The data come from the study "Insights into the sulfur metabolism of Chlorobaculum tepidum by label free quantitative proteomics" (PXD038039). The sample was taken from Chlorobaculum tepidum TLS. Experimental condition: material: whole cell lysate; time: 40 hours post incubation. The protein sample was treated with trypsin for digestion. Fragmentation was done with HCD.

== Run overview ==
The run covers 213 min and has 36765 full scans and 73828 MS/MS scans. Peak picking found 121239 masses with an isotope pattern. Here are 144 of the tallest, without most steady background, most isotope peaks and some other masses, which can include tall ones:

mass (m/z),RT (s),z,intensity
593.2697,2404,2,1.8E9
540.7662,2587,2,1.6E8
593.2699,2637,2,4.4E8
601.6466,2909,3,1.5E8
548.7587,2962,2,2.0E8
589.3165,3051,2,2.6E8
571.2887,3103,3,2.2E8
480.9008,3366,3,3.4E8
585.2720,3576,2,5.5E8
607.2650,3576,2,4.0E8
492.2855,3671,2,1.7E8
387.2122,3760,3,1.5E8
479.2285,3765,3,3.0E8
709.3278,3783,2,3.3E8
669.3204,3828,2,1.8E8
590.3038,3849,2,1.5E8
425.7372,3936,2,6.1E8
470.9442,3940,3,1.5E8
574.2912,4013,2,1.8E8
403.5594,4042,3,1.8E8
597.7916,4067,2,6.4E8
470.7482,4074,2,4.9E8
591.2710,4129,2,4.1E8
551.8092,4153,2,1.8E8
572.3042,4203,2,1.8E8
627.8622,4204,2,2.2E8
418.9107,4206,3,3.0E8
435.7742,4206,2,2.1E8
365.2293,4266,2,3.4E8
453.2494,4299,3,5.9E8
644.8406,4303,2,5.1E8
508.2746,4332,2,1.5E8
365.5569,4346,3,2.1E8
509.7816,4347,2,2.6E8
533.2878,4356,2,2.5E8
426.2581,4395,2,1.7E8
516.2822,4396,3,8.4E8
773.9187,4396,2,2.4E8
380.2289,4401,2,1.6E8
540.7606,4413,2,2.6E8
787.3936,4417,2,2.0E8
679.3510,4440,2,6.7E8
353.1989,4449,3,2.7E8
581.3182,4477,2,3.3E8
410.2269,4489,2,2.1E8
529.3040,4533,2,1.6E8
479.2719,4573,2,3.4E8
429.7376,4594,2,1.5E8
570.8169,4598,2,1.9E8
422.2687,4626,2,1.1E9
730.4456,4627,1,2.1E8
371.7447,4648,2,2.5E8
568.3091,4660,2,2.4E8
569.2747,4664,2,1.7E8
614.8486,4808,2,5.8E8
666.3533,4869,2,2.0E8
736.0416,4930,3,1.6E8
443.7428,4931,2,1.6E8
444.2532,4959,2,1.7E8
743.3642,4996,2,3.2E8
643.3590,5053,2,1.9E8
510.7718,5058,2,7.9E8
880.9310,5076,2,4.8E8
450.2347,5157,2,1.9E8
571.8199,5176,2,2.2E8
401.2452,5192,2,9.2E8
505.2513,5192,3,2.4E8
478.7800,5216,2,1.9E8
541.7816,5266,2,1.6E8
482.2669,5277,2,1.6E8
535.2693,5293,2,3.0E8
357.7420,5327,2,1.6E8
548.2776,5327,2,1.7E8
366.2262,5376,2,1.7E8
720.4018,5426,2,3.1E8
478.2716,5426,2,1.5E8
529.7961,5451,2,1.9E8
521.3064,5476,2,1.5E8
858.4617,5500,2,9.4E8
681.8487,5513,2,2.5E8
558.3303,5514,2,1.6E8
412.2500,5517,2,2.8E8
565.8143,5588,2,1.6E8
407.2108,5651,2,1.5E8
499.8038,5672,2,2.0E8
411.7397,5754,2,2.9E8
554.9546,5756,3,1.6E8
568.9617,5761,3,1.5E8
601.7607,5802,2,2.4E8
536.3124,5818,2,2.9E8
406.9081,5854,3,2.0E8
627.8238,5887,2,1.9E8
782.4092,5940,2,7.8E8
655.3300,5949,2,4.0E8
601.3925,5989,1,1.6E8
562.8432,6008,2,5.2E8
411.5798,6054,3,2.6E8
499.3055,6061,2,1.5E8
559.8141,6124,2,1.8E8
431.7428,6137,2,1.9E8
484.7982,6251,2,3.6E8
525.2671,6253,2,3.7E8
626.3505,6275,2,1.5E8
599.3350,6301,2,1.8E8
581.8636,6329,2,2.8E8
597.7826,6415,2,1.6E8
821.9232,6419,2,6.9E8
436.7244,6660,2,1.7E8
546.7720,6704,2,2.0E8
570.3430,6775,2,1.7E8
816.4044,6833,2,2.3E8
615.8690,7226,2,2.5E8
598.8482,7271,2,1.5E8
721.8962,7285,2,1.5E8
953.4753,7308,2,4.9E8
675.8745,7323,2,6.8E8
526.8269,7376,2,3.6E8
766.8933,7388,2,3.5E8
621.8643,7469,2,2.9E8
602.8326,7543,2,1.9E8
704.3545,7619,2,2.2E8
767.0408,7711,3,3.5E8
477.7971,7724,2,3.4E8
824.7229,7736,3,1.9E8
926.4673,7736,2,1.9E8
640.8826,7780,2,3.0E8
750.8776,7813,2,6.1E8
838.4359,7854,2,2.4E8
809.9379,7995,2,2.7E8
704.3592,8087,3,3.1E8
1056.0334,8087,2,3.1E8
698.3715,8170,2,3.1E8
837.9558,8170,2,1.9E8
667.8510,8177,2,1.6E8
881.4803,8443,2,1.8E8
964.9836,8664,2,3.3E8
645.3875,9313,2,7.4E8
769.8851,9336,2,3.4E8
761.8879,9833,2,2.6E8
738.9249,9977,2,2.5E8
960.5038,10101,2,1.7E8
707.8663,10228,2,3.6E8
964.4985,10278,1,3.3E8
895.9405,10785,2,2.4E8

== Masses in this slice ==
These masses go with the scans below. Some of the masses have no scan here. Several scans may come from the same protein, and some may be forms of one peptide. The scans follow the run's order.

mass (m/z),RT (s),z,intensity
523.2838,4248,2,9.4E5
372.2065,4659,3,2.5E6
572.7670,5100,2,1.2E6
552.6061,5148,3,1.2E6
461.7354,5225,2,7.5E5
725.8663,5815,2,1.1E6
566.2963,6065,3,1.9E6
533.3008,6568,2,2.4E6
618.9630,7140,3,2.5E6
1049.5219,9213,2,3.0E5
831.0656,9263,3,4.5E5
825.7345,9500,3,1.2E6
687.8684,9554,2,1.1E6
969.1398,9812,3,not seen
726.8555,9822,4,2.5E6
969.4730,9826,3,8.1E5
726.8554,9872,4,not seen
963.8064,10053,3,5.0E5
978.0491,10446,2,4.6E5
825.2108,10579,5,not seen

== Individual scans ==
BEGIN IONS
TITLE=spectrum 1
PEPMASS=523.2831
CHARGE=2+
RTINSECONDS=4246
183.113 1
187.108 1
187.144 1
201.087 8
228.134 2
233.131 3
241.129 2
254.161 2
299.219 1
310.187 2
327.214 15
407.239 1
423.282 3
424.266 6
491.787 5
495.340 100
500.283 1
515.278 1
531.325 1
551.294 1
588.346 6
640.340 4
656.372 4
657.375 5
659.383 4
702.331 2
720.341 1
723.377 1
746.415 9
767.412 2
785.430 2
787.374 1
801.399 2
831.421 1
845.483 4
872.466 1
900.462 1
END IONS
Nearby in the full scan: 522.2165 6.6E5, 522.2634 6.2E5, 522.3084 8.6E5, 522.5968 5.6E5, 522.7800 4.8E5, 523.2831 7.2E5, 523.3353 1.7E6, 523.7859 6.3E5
What each peak is: 531.33: y5; 588.35: y6 +G; 659.38: y7 +A; 746.42: y8 +S; 845.48: y9 +V; 201.09: b2 +AE
Call: AEVSAGGVSLR [high]

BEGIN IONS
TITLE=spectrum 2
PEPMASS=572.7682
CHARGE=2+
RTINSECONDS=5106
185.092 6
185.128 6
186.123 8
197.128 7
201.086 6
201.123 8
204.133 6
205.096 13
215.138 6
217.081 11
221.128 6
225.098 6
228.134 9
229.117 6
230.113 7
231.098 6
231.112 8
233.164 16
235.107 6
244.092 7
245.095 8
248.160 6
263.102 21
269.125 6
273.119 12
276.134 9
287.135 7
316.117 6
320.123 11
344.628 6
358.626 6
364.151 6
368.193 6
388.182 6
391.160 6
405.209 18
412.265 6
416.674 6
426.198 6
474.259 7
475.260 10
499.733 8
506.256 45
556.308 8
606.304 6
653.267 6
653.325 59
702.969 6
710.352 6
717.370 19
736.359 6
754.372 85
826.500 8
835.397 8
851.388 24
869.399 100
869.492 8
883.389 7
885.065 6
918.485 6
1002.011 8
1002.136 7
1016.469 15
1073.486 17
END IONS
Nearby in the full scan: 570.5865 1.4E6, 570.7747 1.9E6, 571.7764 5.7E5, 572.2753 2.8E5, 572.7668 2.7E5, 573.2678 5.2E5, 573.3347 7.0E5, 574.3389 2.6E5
What each peak is: 405.21: y3 +TER; 506.26: y4 +T; 653.33: y5 +F; 754.37: y6 +T; 869.40: y7 +D; 1016.47: y8 +F; 1073.49: y9 +G; 276.13: b3 +AGF; 391.16: b4 +D; 287.14: y2-NH3; 388.18: y3-NH3; 736.36: y6-H2O; 851.39: y7-H2O; 426.20: y7-H2O 2+; 499.73: y8-H2O 2+; 205.10: internal GF; 217.08: internal DT; 231.10: internal TE; 235.11: internal FD-CO; 263.10: internal FD; 320.12: internal GFD; 364.15: internal FDT
Call: AGFDTFTTER [high]

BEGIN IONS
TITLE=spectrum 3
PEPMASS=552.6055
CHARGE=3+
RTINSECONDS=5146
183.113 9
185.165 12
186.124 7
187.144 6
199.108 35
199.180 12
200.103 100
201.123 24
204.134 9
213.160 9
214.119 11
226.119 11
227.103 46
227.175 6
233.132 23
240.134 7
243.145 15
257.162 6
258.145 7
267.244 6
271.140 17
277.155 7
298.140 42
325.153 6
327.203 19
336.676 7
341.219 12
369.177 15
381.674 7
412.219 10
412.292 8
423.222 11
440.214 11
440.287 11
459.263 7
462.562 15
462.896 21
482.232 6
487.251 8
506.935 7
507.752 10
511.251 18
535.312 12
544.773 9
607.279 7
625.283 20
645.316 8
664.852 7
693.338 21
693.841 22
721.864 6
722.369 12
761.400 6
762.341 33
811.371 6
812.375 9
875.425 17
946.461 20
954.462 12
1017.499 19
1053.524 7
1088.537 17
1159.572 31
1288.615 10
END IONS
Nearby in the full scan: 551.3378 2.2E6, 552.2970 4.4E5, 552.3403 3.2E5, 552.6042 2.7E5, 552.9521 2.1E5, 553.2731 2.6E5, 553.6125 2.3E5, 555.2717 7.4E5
What each peak is: 423.22: y3 +FEK; 625.28: y5 +SD; 762.34: y6 +H; 381.67: y6 2+; 875.43: y7 +I; 946.46: y8 +A; 1017.50: y9 +A; 1088.54: y10 +A; 544.77: y10 2+; 1159.57: y11 +A; 1288.62: y12 +E; 693.34: y13 2+ +P; 200.10: b3 +GAA; 271.14: b4 +A; 258.15: y2-H2O; 243.15: a4; 214.12: internal AAA; 240.13: internal AAP; 298.14: internal APE; 327.20: internal AAAI; 369.18: internal AAPE; 440.21: internal PEAAA; 511.25: internal PEAAAA; 693.84: y13 2+ 13C
Call: GAAAPEAAAAIHSDFEK [high]

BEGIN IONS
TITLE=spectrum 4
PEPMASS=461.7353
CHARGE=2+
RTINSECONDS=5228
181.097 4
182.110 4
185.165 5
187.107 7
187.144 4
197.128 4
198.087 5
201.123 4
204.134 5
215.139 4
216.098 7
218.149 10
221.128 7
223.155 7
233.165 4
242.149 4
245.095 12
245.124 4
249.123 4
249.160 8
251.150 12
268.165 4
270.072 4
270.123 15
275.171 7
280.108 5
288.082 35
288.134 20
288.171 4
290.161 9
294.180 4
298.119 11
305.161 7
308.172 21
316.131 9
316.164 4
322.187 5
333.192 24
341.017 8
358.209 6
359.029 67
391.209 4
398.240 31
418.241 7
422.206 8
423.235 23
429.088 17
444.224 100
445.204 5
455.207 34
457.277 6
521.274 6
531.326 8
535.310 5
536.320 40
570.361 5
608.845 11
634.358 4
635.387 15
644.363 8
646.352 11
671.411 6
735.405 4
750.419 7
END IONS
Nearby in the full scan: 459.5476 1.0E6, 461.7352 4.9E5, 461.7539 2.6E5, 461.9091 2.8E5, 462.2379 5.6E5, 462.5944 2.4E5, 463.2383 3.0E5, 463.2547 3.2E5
What each peak is: 322.19: y2 +FR; 423.24: y3 +T; 536.32: y4 +I; 635.39: y5 +V; 750.42: y6 +D; 288.08: b3 +DGD; 305.16: y2-NH3; 270.07: b3-H2O
Call: DGDVITFR [high]
Probably mixed in: HLGM(ox)PPTLVM(ox)AGK (3+, m/z 461.91): 204.13: y2; 251.15: b2; 275.17: y3; 308.17: b3; 422.21: y4; 455.21: b4; 521.27: y5; 634.36: y6; 735.41: y7

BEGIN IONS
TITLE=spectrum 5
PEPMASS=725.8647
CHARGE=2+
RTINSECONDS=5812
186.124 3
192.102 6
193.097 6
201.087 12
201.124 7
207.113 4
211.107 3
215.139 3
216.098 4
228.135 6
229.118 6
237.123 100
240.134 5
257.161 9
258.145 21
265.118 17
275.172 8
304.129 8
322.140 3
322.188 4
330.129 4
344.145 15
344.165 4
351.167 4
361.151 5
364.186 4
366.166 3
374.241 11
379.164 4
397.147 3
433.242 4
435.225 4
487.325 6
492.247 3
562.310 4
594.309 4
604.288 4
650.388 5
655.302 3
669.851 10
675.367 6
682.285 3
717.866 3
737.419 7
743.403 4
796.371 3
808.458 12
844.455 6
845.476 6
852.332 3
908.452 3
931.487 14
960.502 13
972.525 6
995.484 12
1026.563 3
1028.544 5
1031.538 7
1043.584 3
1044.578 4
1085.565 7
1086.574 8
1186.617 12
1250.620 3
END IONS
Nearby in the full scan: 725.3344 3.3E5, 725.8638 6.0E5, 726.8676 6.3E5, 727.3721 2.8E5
What each peak is: 275.17: y2 +QK; 374.24: y3 +V; 487.33: y4 +L; 650.39: y5 +Y; 737.42: y6 +S; 808.46: y7 +A; 1028.54: y9 +GY; 1085.57: y10 +G; 1186.62: y11 +T; 265.12: b2 +TY; 366.17: b3 +T; 257.16: y2-H2O; 258.15: y2-NH3; 237.12: a2; 216.10: internal TGG; 228.14: internal VQ; 304.13: internal YTG-H2O; 322.14: internal YTG; 364.19: internal SYL; 379.16: internal YTGG; 435.23: internal ASYL; 1086.57: y10 13C
Call: TYTGGYASYLVQK [high]

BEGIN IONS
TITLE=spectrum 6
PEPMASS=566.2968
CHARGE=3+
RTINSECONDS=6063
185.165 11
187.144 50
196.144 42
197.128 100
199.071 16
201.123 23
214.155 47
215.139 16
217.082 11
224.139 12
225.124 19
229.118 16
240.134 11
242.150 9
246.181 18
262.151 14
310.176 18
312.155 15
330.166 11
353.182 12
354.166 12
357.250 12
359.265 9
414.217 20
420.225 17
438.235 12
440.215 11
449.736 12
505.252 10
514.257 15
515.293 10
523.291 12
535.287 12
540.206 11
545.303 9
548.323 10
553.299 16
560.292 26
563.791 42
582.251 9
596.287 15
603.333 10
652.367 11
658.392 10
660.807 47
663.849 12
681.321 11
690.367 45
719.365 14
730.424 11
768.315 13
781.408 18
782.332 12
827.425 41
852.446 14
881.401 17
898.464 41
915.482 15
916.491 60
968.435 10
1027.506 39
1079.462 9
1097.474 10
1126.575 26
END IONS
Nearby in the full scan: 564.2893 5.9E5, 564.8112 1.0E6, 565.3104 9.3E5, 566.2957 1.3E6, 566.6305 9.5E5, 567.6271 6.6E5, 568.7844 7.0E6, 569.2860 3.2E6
What each peak is: 246.18: y2 +VK; 359.27: y3 +L; 603.33: y5 +DE; 690.37: y6 +S; 827.43: y7 +H; 414.22: y7 2+; 898.46: y8 +A; 449.74: y8 2+; 1027.51: y9 +E; 514.26: y9 2+; 1126.58: y10 +V; 563.79: y10 2+; 663.85: y12 2+ +SI; 242.15: b2 +QI; 505.25: y9-H2O 2+; 719.37: y13-H2O 2+; 224.14: b2-H2O; 225.12: b2-NH3; 353.18: b3-H2O; 354.17: b3-NH3; 440.22: b4-H2O; 553.30: b5-H2O; 652.37: b6-H2O; 781.41: b7-H2O; 852.45: b8-H2O; 596.29: b11-H2O 2+; 660.81: b12-H2O 2+; 214.16: a2; 560.29: precursor-H2O 3+; 199.07: internal ES-H2O; 201.12: internal SI; 217.08: internal ES; 229.12: internal VE; 312.16: internal IES-H2O; 330.17: internal IES
Call: QIESIVEAHSDELVK [high]

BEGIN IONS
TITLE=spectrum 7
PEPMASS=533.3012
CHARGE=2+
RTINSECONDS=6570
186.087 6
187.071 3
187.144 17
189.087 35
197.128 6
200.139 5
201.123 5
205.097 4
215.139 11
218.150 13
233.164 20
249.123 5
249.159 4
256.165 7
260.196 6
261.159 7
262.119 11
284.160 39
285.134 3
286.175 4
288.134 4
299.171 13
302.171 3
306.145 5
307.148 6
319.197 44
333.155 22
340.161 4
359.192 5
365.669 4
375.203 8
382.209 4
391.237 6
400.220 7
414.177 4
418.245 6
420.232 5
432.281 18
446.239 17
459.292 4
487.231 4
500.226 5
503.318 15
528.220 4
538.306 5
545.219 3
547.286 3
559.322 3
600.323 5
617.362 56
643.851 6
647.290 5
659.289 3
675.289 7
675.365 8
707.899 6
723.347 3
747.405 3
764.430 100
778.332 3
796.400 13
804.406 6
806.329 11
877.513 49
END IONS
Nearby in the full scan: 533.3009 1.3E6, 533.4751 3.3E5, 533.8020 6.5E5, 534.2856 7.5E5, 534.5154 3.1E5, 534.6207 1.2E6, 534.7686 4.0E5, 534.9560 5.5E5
What each peak is: 218.15: y2 +AK; 319.20: y3 +T; 432.28: y4 +I; 503.32: y5 +A; 617.36: y6 +N; 764.43: y7 +F; 877.51: y8 +L; 189.09: b2 +ST; 302.17: b3 +L; 747.41: b7; 200.14: y2-H2O; 201.12: y2-NH3; 284.16: b3-H2O; 186.09: internal NA; 187.14: internal TL-CO; 197.13: internal TL-H2O; 215.14: internal TL; 233.16: internal LF-CO; 261.16: internal LF; 262.12: internal FN; 286.18: internal AIT; 299.17: internal NAI; 333.16: internal FNA; 375.20: internal LFN; 400.22: internal NAIT; 446.24: internal LFNA
Call: STLFNAITAK [high]

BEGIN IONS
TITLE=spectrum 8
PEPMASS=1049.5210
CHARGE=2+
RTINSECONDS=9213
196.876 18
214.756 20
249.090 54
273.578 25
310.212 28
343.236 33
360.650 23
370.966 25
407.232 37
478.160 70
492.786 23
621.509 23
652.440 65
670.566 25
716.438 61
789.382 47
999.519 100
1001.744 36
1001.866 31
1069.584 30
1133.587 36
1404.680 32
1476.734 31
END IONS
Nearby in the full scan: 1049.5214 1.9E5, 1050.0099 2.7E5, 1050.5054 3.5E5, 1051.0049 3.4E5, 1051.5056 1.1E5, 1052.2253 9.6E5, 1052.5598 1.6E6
What each peak is: 789.38: y8; 999.52: y10 +PI; 1404.68: y13 +QYN
Call: FLFSGAAQYNPIGNLSGGER [low]
Probably mixed in: M(ox)TNDIFDISDNTPLVLM(ox)K (2+, m/z 1050.00): 249.09: b2; 407.23: y3; 478.16: b4; 716.44: y6; 1133.59: y10

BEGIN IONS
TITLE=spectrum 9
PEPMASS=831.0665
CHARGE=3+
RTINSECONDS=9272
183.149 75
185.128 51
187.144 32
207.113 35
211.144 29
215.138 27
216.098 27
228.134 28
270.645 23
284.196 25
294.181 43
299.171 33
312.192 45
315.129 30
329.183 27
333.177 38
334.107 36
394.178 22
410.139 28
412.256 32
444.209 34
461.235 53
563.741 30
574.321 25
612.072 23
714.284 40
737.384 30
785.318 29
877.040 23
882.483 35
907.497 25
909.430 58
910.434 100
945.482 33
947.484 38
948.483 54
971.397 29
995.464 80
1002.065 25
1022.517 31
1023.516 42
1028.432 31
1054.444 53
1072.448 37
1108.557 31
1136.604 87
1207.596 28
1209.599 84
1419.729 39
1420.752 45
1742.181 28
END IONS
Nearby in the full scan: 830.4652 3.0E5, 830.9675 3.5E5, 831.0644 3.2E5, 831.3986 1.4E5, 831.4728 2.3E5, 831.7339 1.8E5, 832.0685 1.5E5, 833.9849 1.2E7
What each peak is: 333.18: y3 +ADK; 461.24: y4 +Q; 574.32: y5 +L; 737.38: y6 +Y; 995.46: y8 +EE; 1108.56: y9 +L; 1209.60: y10 +T; 1419.73: y12 +PI; 1022.52: y17 2+; 714.28: b6; 785.32: b7 +A; 971.40: b8 +W; 1072.45: b9 +T; 444.21: y4-NH3; 1054.44: b9-H2O; 294.18: internal TPI-H2O; 312.19: internal TPI; 315.13: internal QAD
Call: TM(ox)QAHEAWTPITLEEYLQADK [high]

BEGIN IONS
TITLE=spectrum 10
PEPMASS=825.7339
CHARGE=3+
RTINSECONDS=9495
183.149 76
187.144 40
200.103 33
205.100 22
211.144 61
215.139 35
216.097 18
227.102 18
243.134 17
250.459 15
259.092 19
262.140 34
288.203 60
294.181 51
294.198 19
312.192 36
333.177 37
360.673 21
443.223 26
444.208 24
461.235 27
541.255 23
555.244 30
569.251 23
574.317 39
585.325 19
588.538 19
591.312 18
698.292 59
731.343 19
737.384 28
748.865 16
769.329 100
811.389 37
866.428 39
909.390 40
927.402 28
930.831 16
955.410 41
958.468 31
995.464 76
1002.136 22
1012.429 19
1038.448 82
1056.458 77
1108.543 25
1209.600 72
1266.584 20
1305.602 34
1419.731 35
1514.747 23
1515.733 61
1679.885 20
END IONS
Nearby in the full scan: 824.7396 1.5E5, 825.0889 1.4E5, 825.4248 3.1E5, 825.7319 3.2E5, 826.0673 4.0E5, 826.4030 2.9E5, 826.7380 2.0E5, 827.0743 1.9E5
Compared with scan 9, this peptide measures about 16.00 Da lighter. Shared peaks include scan 9's y3, y4, y5, y6, y8, y9, y10 and y12. Moved by the same mass: that scan's b6 to 698.29, b7 to 769.33, b8 to 955.41, b9 to 1056.46.
What each peak is: 262.14: y2 +DK; 333.18: y3 +A; 461.24: y4 +Q; 574.32: y5 +L; 737.38: y6 +Y; 866.43: y7 +E; 995.46: y8 +E; 1108.54: y9 +L; 1209.60: y10 +T; 1419.73: y12 +PI; 569.25: b5; 698.29: b6 +E; 769.33: b7 +A; 955.41: b8 +W; 1056.46: b9 +T; 1266.58: b11 +PI; 443.22: y4-H2O; 444.21: y4-NH3; 1038.45: b9-H2O; 205.10: a2; 541.26: a5; 183.15: internal PI-CO; 187.14: internal IT-CO; 200.10: internal QA; 211.14: internal PI; 215.14: internal IT; 243.13: internal LE; 259.09: internal EE; 294.18: internal TPI-H2O; 312.19: internal TPI
Call: TMQAHEAWTPITLEEYLQADK [high]

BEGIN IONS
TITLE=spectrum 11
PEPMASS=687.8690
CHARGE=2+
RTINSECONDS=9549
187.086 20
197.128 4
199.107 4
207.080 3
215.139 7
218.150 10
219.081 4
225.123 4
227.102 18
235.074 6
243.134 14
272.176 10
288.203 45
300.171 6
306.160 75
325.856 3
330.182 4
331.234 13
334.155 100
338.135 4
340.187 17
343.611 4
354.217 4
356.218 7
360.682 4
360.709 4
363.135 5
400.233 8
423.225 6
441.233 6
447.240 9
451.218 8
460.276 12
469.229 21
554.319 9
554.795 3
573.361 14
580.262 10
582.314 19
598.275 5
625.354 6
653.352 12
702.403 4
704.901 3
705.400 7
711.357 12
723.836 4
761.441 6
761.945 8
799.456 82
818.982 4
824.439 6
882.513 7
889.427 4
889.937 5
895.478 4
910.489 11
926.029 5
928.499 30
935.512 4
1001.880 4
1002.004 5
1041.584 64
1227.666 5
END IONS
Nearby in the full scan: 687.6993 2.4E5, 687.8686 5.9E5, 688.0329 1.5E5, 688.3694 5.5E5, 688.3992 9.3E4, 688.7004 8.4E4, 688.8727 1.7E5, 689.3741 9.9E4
What each peak is: 218.15: y2 +AK; 331.23: y3 +L; 460.28: y4 +E; 573.36: y5 +L; 702.40: y6 +E; 799.46: y7 +P; 400.23: y7 2+; 928.50: y8 +E; 1041.58: y9 +L; 1227.67: y10 +W; 334.16: b2 +FW; 447.24: b3 +L; 910.49: y8-H2O; 306.16: a2; 199.11: internal EP-CO; 215.14: internal LE-CO; 225.12: internal LE-H2O; 227.10: internal EP; 243.13: internal LE; 272.18: internal WL-CO; 300.17: internal WL; 340.19: internal LEP; 356.22: internal LEL; 469.23: internal LEPE; 582.31: internal PELEL; 653.35: internal PELELA
Call: FWLEPELELAK [high]

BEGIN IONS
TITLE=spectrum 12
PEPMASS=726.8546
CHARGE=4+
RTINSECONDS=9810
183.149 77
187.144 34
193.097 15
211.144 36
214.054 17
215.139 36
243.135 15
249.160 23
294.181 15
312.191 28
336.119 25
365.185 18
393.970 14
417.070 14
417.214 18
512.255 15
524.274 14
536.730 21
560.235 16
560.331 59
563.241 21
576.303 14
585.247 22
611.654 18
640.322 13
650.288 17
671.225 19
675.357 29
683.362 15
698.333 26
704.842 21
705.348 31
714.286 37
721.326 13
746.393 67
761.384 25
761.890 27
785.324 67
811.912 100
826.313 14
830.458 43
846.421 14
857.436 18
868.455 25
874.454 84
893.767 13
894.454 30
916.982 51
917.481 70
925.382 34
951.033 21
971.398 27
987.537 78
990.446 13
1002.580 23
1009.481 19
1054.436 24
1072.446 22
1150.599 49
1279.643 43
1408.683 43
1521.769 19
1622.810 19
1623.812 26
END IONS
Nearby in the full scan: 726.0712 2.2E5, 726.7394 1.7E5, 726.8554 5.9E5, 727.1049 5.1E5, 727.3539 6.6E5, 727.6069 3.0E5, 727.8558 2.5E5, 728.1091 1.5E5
Relative to scan 9, this peptide measures about 413.21 Da heavier. The peaks in common include scan 9's b6, b7, b8 and b9. Shifted by that mass: that scan's y3 to 746.39 (y6 here), y4 to 874.45 (y7 here), y5 to 987.54 (y8 here), y6 to 1150.60 (y9 here), y8 to 1408.68 (y11 here).
What each peak is: 560.33: y4; 675.36: y5 +D; 746.39: y6 +A; 874.45: y7 +Q; 987.54: y8 +L; 1150.60: y9 +Y; 1279.64: y10 +E; 640.32: y10 2+; 1408.68: y11 +E; 704.84: y11 2+; 1521.77: y12 +L; 761.38: y12 2+; 1622.81: y13 +T; 811.91: y13 2+; 868.46: y14 2+ +I; 916.98: y15 2+ +P; 611.65: y15 3+; 585.25: b5; 714.29: b6 +E; 785.32: b7 +A; 971.40: b8 +W; 1072.45: b9 +T; 536.73: b9 2+; 365.19: y6-NH3 2+; 650.29: b6-CH4SO; 721.33: b7-CH4SO; 1054.44: b9-H2O; 183.15: internal PI-CO; 187.14: internal IT-CO; 211.14: internal PI; 215.14: internal IT; 243.14: internal LE; 294.18: internal TPI-H2O; 312.19: internal TPI; 683.36: internal PITLEE; 705.35: y11 2+ 13C; 761.89: y12 2+ 13C; 917.48: y15 2+ 13C; 1623.81: y13 13C
Call: TM(ox)QAHEAWTPITLEEYLQADKWAR [high]

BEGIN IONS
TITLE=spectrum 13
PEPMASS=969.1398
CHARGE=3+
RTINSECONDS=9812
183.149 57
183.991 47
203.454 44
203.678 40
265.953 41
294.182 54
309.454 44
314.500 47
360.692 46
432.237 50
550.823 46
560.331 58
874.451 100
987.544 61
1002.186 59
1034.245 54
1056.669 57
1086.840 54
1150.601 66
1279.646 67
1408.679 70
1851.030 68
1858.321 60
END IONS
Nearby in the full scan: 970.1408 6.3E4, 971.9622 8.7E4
What each peak is: 432.24: y3 +WAR; 560.33: y4 +K; 874.45: y7 +QAD; 987.54: y8 +L; 1150.60: y9 +Y; 1279.65: y10 +E; 1408.68: y11 +E
Call: TM(ox)QAHEAWTPITLEEYLQADKWAR picked at isotope +1 [medium]; alternatively TMQAHEAW(ox)TPITLEEYLQADKWAR picked at isotope +1 [very low]

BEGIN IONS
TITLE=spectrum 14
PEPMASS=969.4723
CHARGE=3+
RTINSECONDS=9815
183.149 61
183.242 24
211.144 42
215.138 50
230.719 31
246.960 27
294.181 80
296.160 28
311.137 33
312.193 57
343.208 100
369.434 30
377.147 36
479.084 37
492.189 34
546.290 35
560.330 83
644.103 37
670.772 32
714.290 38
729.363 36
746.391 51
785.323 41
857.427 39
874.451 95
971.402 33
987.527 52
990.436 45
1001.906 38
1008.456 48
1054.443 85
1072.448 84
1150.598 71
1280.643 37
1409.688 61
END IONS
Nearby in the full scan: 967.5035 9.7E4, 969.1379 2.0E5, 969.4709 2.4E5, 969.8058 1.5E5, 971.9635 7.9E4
What each peak is: 560.33: y4; 746.39: y6 +AD; 874.45: y7 +Q; 987.53: y8 +L; 1150.60: y9 +Y; 377.15: b3 +TM(ox)Q; 714.29: b6 +AHE; 785.32: b7 +A; 971.40: b8 +W; 1072.45: b9 +T; 729.36: y6-NH3; 857.43: y7-NH3; 1008.46: b9-CH4SO; 1054.44: b9-H2O; 183.15: internal PI-CO; 211.14: internal PI; 215.14: internal IT; 294.18: internal TPI-H2O; 312.19: internal TPI
Call: TM(ox)QAHEAWTPITLEEYLQADKWAR picked at isotope +2 [fairly high]

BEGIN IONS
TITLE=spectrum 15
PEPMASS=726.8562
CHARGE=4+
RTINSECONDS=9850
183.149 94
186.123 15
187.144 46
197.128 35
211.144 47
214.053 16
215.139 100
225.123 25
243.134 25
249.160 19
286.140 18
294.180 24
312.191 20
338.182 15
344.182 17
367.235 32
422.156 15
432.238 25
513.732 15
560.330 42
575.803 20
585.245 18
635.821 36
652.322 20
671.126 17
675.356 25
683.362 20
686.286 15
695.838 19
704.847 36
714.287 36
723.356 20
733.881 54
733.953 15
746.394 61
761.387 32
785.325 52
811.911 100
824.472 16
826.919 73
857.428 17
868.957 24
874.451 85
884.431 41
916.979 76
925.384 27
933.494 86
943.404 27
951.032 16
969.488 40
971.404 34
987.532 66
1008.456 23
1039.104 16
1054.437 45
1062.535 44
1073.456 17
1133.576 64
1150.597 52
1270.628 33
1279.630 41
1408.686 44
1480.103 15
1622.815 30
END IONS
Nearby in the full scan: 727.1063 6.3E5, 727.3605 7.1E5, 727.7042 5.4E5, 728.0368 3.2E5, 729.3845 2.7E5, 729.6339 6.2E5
The same precursor as scan 12. Recurring here: scan 12's y9, y10, y11, y11 2+, y12 2+, y13, y13 2+ and y15 2+.
What each peak is: 432.24: y3 +WAR; 560.33: y4 +K; 675.36: y5 +D; 338.18: y5 2+; 746.39: y6 +A; 874.45: y7 +Q; 987.53: y8 +L; 1150.60: y9 +Y; 575.80: y9 2+; 1279.63: y10 +E; 1408.69: y11 +E; 704.85: y11 2+; 761.39: y12 2+ +L; 1622.82: y13 +T; 811.91: y13 2+; 916.98: y15 2+ +PI; 585.25: b5; 714.29: b6 +E; 785.33: b7 +A; 971.40: b8 +W; 857.43: y7-NH3; 1133.58: y9-NH3; 695.84: y11-H2O 2+; 1008.46: b9-CH4SO; 1054.44: b9-H2O; 943.40: a8; 183.15: internal PI-CO; 187.14: internal IT-CO; 197.13: internal IT-H2O; 211.14: internal PI; 215.14: internal IT; 294.18: internal TPI-H2O; 312.19: internal TPI; 344.18: internal TLE; 422.16: internal EEY; 683.36: internal PITLEE
Call: TM(ox)QAHEAWTPITLEEYLQADKWAR [high]
Probably mixed in: ELGIDWPVHAEPLAWQYR (3+, m/z 727.37): 243.13: b2; 652.32: y4; 723.36: y5; 933.49: y7; 1062.54: y8; 1270.63: y10

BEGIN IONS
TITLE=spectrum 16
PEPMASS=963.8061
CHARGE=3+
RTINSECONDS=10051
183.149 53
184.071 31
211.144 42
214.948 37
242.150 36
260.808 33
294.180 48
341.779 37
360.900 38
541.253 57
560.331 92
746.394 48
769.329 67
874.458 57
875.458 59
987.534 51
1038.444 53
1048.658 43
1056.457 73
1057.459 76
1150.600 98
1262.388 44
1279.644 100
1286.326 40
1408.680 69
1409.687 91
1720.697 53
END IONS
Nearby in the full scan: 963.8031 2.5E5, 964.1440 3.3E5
What each peak is: 560.33: y4; 746.39: y6 +AD; 874.46: y7 +Q; 987.53: y8 +L; 1150.60: y9 +Y; 1279.64: y10 +E; 1408.68: y11 +E; 769.33: b7; 1056.46: b9 +WT; 1038.44: b9-H2O; 183.15: internal PI-CO; 211.14: internal PI; 242.15: internal LQ; 875.46: y7 13C; 1057.46: b9 13C; 1409.69: y11 13C
Call: TMQAHEAWTPITLEEYLQADKWAR picked at isotope +1 [fairly high]

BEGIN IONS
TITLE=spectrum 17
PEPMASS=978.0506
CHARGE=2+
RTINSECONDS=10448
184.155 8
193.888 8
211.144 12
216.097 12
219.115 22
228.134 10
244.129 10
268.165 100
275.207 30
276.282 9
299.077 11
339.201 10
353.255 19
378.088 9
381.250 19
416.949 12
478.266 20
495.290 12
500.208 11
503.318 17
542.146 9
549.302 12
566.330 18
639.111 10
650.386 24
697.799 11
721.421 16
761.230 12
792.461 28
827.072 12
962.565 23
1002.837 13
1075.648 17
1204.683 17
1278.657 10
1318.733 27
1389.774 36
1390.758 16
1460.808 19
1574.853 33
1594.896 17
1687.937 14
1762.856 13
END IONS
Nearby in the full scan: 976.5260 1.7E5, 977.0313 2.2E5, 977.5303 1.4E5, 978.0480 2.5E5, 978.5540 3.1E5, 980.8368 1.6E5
What each peak is: 275.21: y2 +KK; 503.32: y4 +LD; 650.39: y5 +F; 721.42: y6 +A; 792.46: y7 +A; 962.57: y9 +AV; 1075.65: y10 +I; 1204.68: y11 +E; 1318.73: y12 +N; 1389.77: y13 +A; 1460.81: y14 +A; 1574.85: y15 +N; 1687.94: y16 +L; 268.17: b3 +PAV; 381.25: b4 +L; 495.29: b5 +N; 566.33: b6 +A; 478.27: b5-NH3; 549.30: b6-NH3; 353.26: a4; 228.13: internal LN; 244.13: internal DK
Call: PAVLNAANEIAVAAFLDKK [high]

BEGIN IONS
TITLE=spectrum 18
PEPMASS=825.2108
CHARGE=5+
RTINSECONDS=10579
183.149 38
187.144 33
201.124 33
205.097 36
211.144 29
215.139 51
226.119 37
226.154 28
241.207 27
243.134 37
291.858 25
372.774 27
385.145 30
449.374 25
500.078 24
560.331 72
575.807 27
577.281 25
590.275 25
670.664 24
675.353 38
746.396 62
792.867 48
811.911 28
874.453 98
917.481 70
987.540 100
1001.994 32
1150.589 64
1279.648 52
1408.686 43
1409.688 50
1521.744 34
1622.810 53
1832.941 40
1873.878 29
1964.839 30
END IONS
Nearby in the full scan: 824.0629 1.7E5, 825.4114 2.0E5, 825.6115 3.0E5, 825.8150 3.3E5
Relative to scan 15, this peptide measures about 1217.62 Da heavier. The peaks in common include scan 15's y7, y8, y9, y9 2+, y10, y11, y13 and y13 2+.
What each peak is: 560.33: y4; 675.35: y5 +D; 746.40: y6 +A; 874.45: y7 +Q; 987.54: y8 +L; 1150.59: y9 +Y; 575.81: y9 2+; 1279.65: y10 +E; 1408.69: y11 +E; 1521.74: y12 +L; 1622.81: y13 +T; 811.91: y13 2+; 1832.94: y15 +PI; 1001.99: b19 2+; 183.15: internal PI-CO; 187.14: internal IT-CO; 201.12: internal TV; 205.10: internal GF; 211.14: internal PI; 215.14: internal IT; 243.13: internal LE; 1409.69: y11 13C
Call: IGFTDIAGTVDKTM(ox)QAHEAWTPITLEEYLQADKWAR [fairly high]

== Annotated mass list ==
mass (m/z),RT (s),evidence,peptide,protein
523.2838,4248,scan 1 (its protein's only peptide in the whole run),AEVSAGGVSLR,Aminoacetone oxidase family FAD-binding enzyme (Q8KD35) (rests on one peptide)
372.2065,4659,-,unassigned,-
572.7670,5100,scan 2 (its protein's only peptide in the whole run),AGFDTFTTER,aldA (rests on one peptide)
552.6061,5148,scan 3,GAAAPEAAAAIHSDFEK,ychF
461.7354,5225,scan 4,DGDVITFR,ychF
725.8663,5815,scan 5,TYTGGYASYLVQK,"ABC transporter, ATP-binding protein (Q8KCV7)"
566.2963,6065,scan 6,QIESIVEAHSDELVK,DUF4160 domain-containing protein (Q8KB63)
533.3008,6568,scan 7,STLFNAITAK,ychF
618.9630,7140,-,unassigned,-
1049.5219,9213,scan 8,FLFSGAAQYNPIGNLSGGER (uncertain),"ABC transporter, ATP-binding protein (Q8KCV7), if the peptide is right"
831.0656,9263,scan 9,TM(ox)QAHEAWTPITLEEYLQADK,dxr
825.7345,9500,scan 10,TMQAHEAWTPITLEEYLQADK,dxr
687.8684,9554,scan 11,FWLEPELELAK,DUF4160 domain-containing protein (Q8KB63)
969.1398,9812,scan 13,TM(ox)QAHEAWTPITLEEYLQADKWAR picked at isotope +1 (site uncertain),dxr
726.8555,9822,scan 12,TM(ox)QAHEAWTPITLEEYLQADKWAR,dxr
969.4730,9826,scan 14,TM(ox)QAHEAWTPITLEEYLQADKWAR picked at isotope +2,dxr
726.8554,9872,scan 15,TM(ox)QAHEAWTPITLEEYLQADKWAR,dxr
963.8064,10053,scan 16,TMQAHEAWTPITLEEYLQADKWAR picked at isotope +1,dxr
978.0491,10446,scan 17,PAVLNAANEIAVAAFLDKK,dxr
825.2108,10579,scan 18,IGFTDIAGTVDKTM(ox)QAHEAWTPITLEEYLQADKWAR,dxr

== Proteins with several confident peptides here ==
- Scans 3, 4 and 7: 3 peptides of Ribosome-binding ATPase YchF (ychF, Q8KFN7). These scans cover residues 16-25, 298-314 and 353-360 of its 363 residues.
- Scans 6 and 11: 2 peptides of DUF4160 domain-containing protein (CT1927, Q8KB63). These scans cover residues 36-46 and 57-71 of its 79 residues.
- Scans 9, 10, 12, 13, 14, 15, 16, 17 and 18: 4 peptides of 1-deoxy-D-xylulose 5-phosphate reductoisomerase (dxr, Q8KG43). These scans cover residues 320-374 of its 382 residues.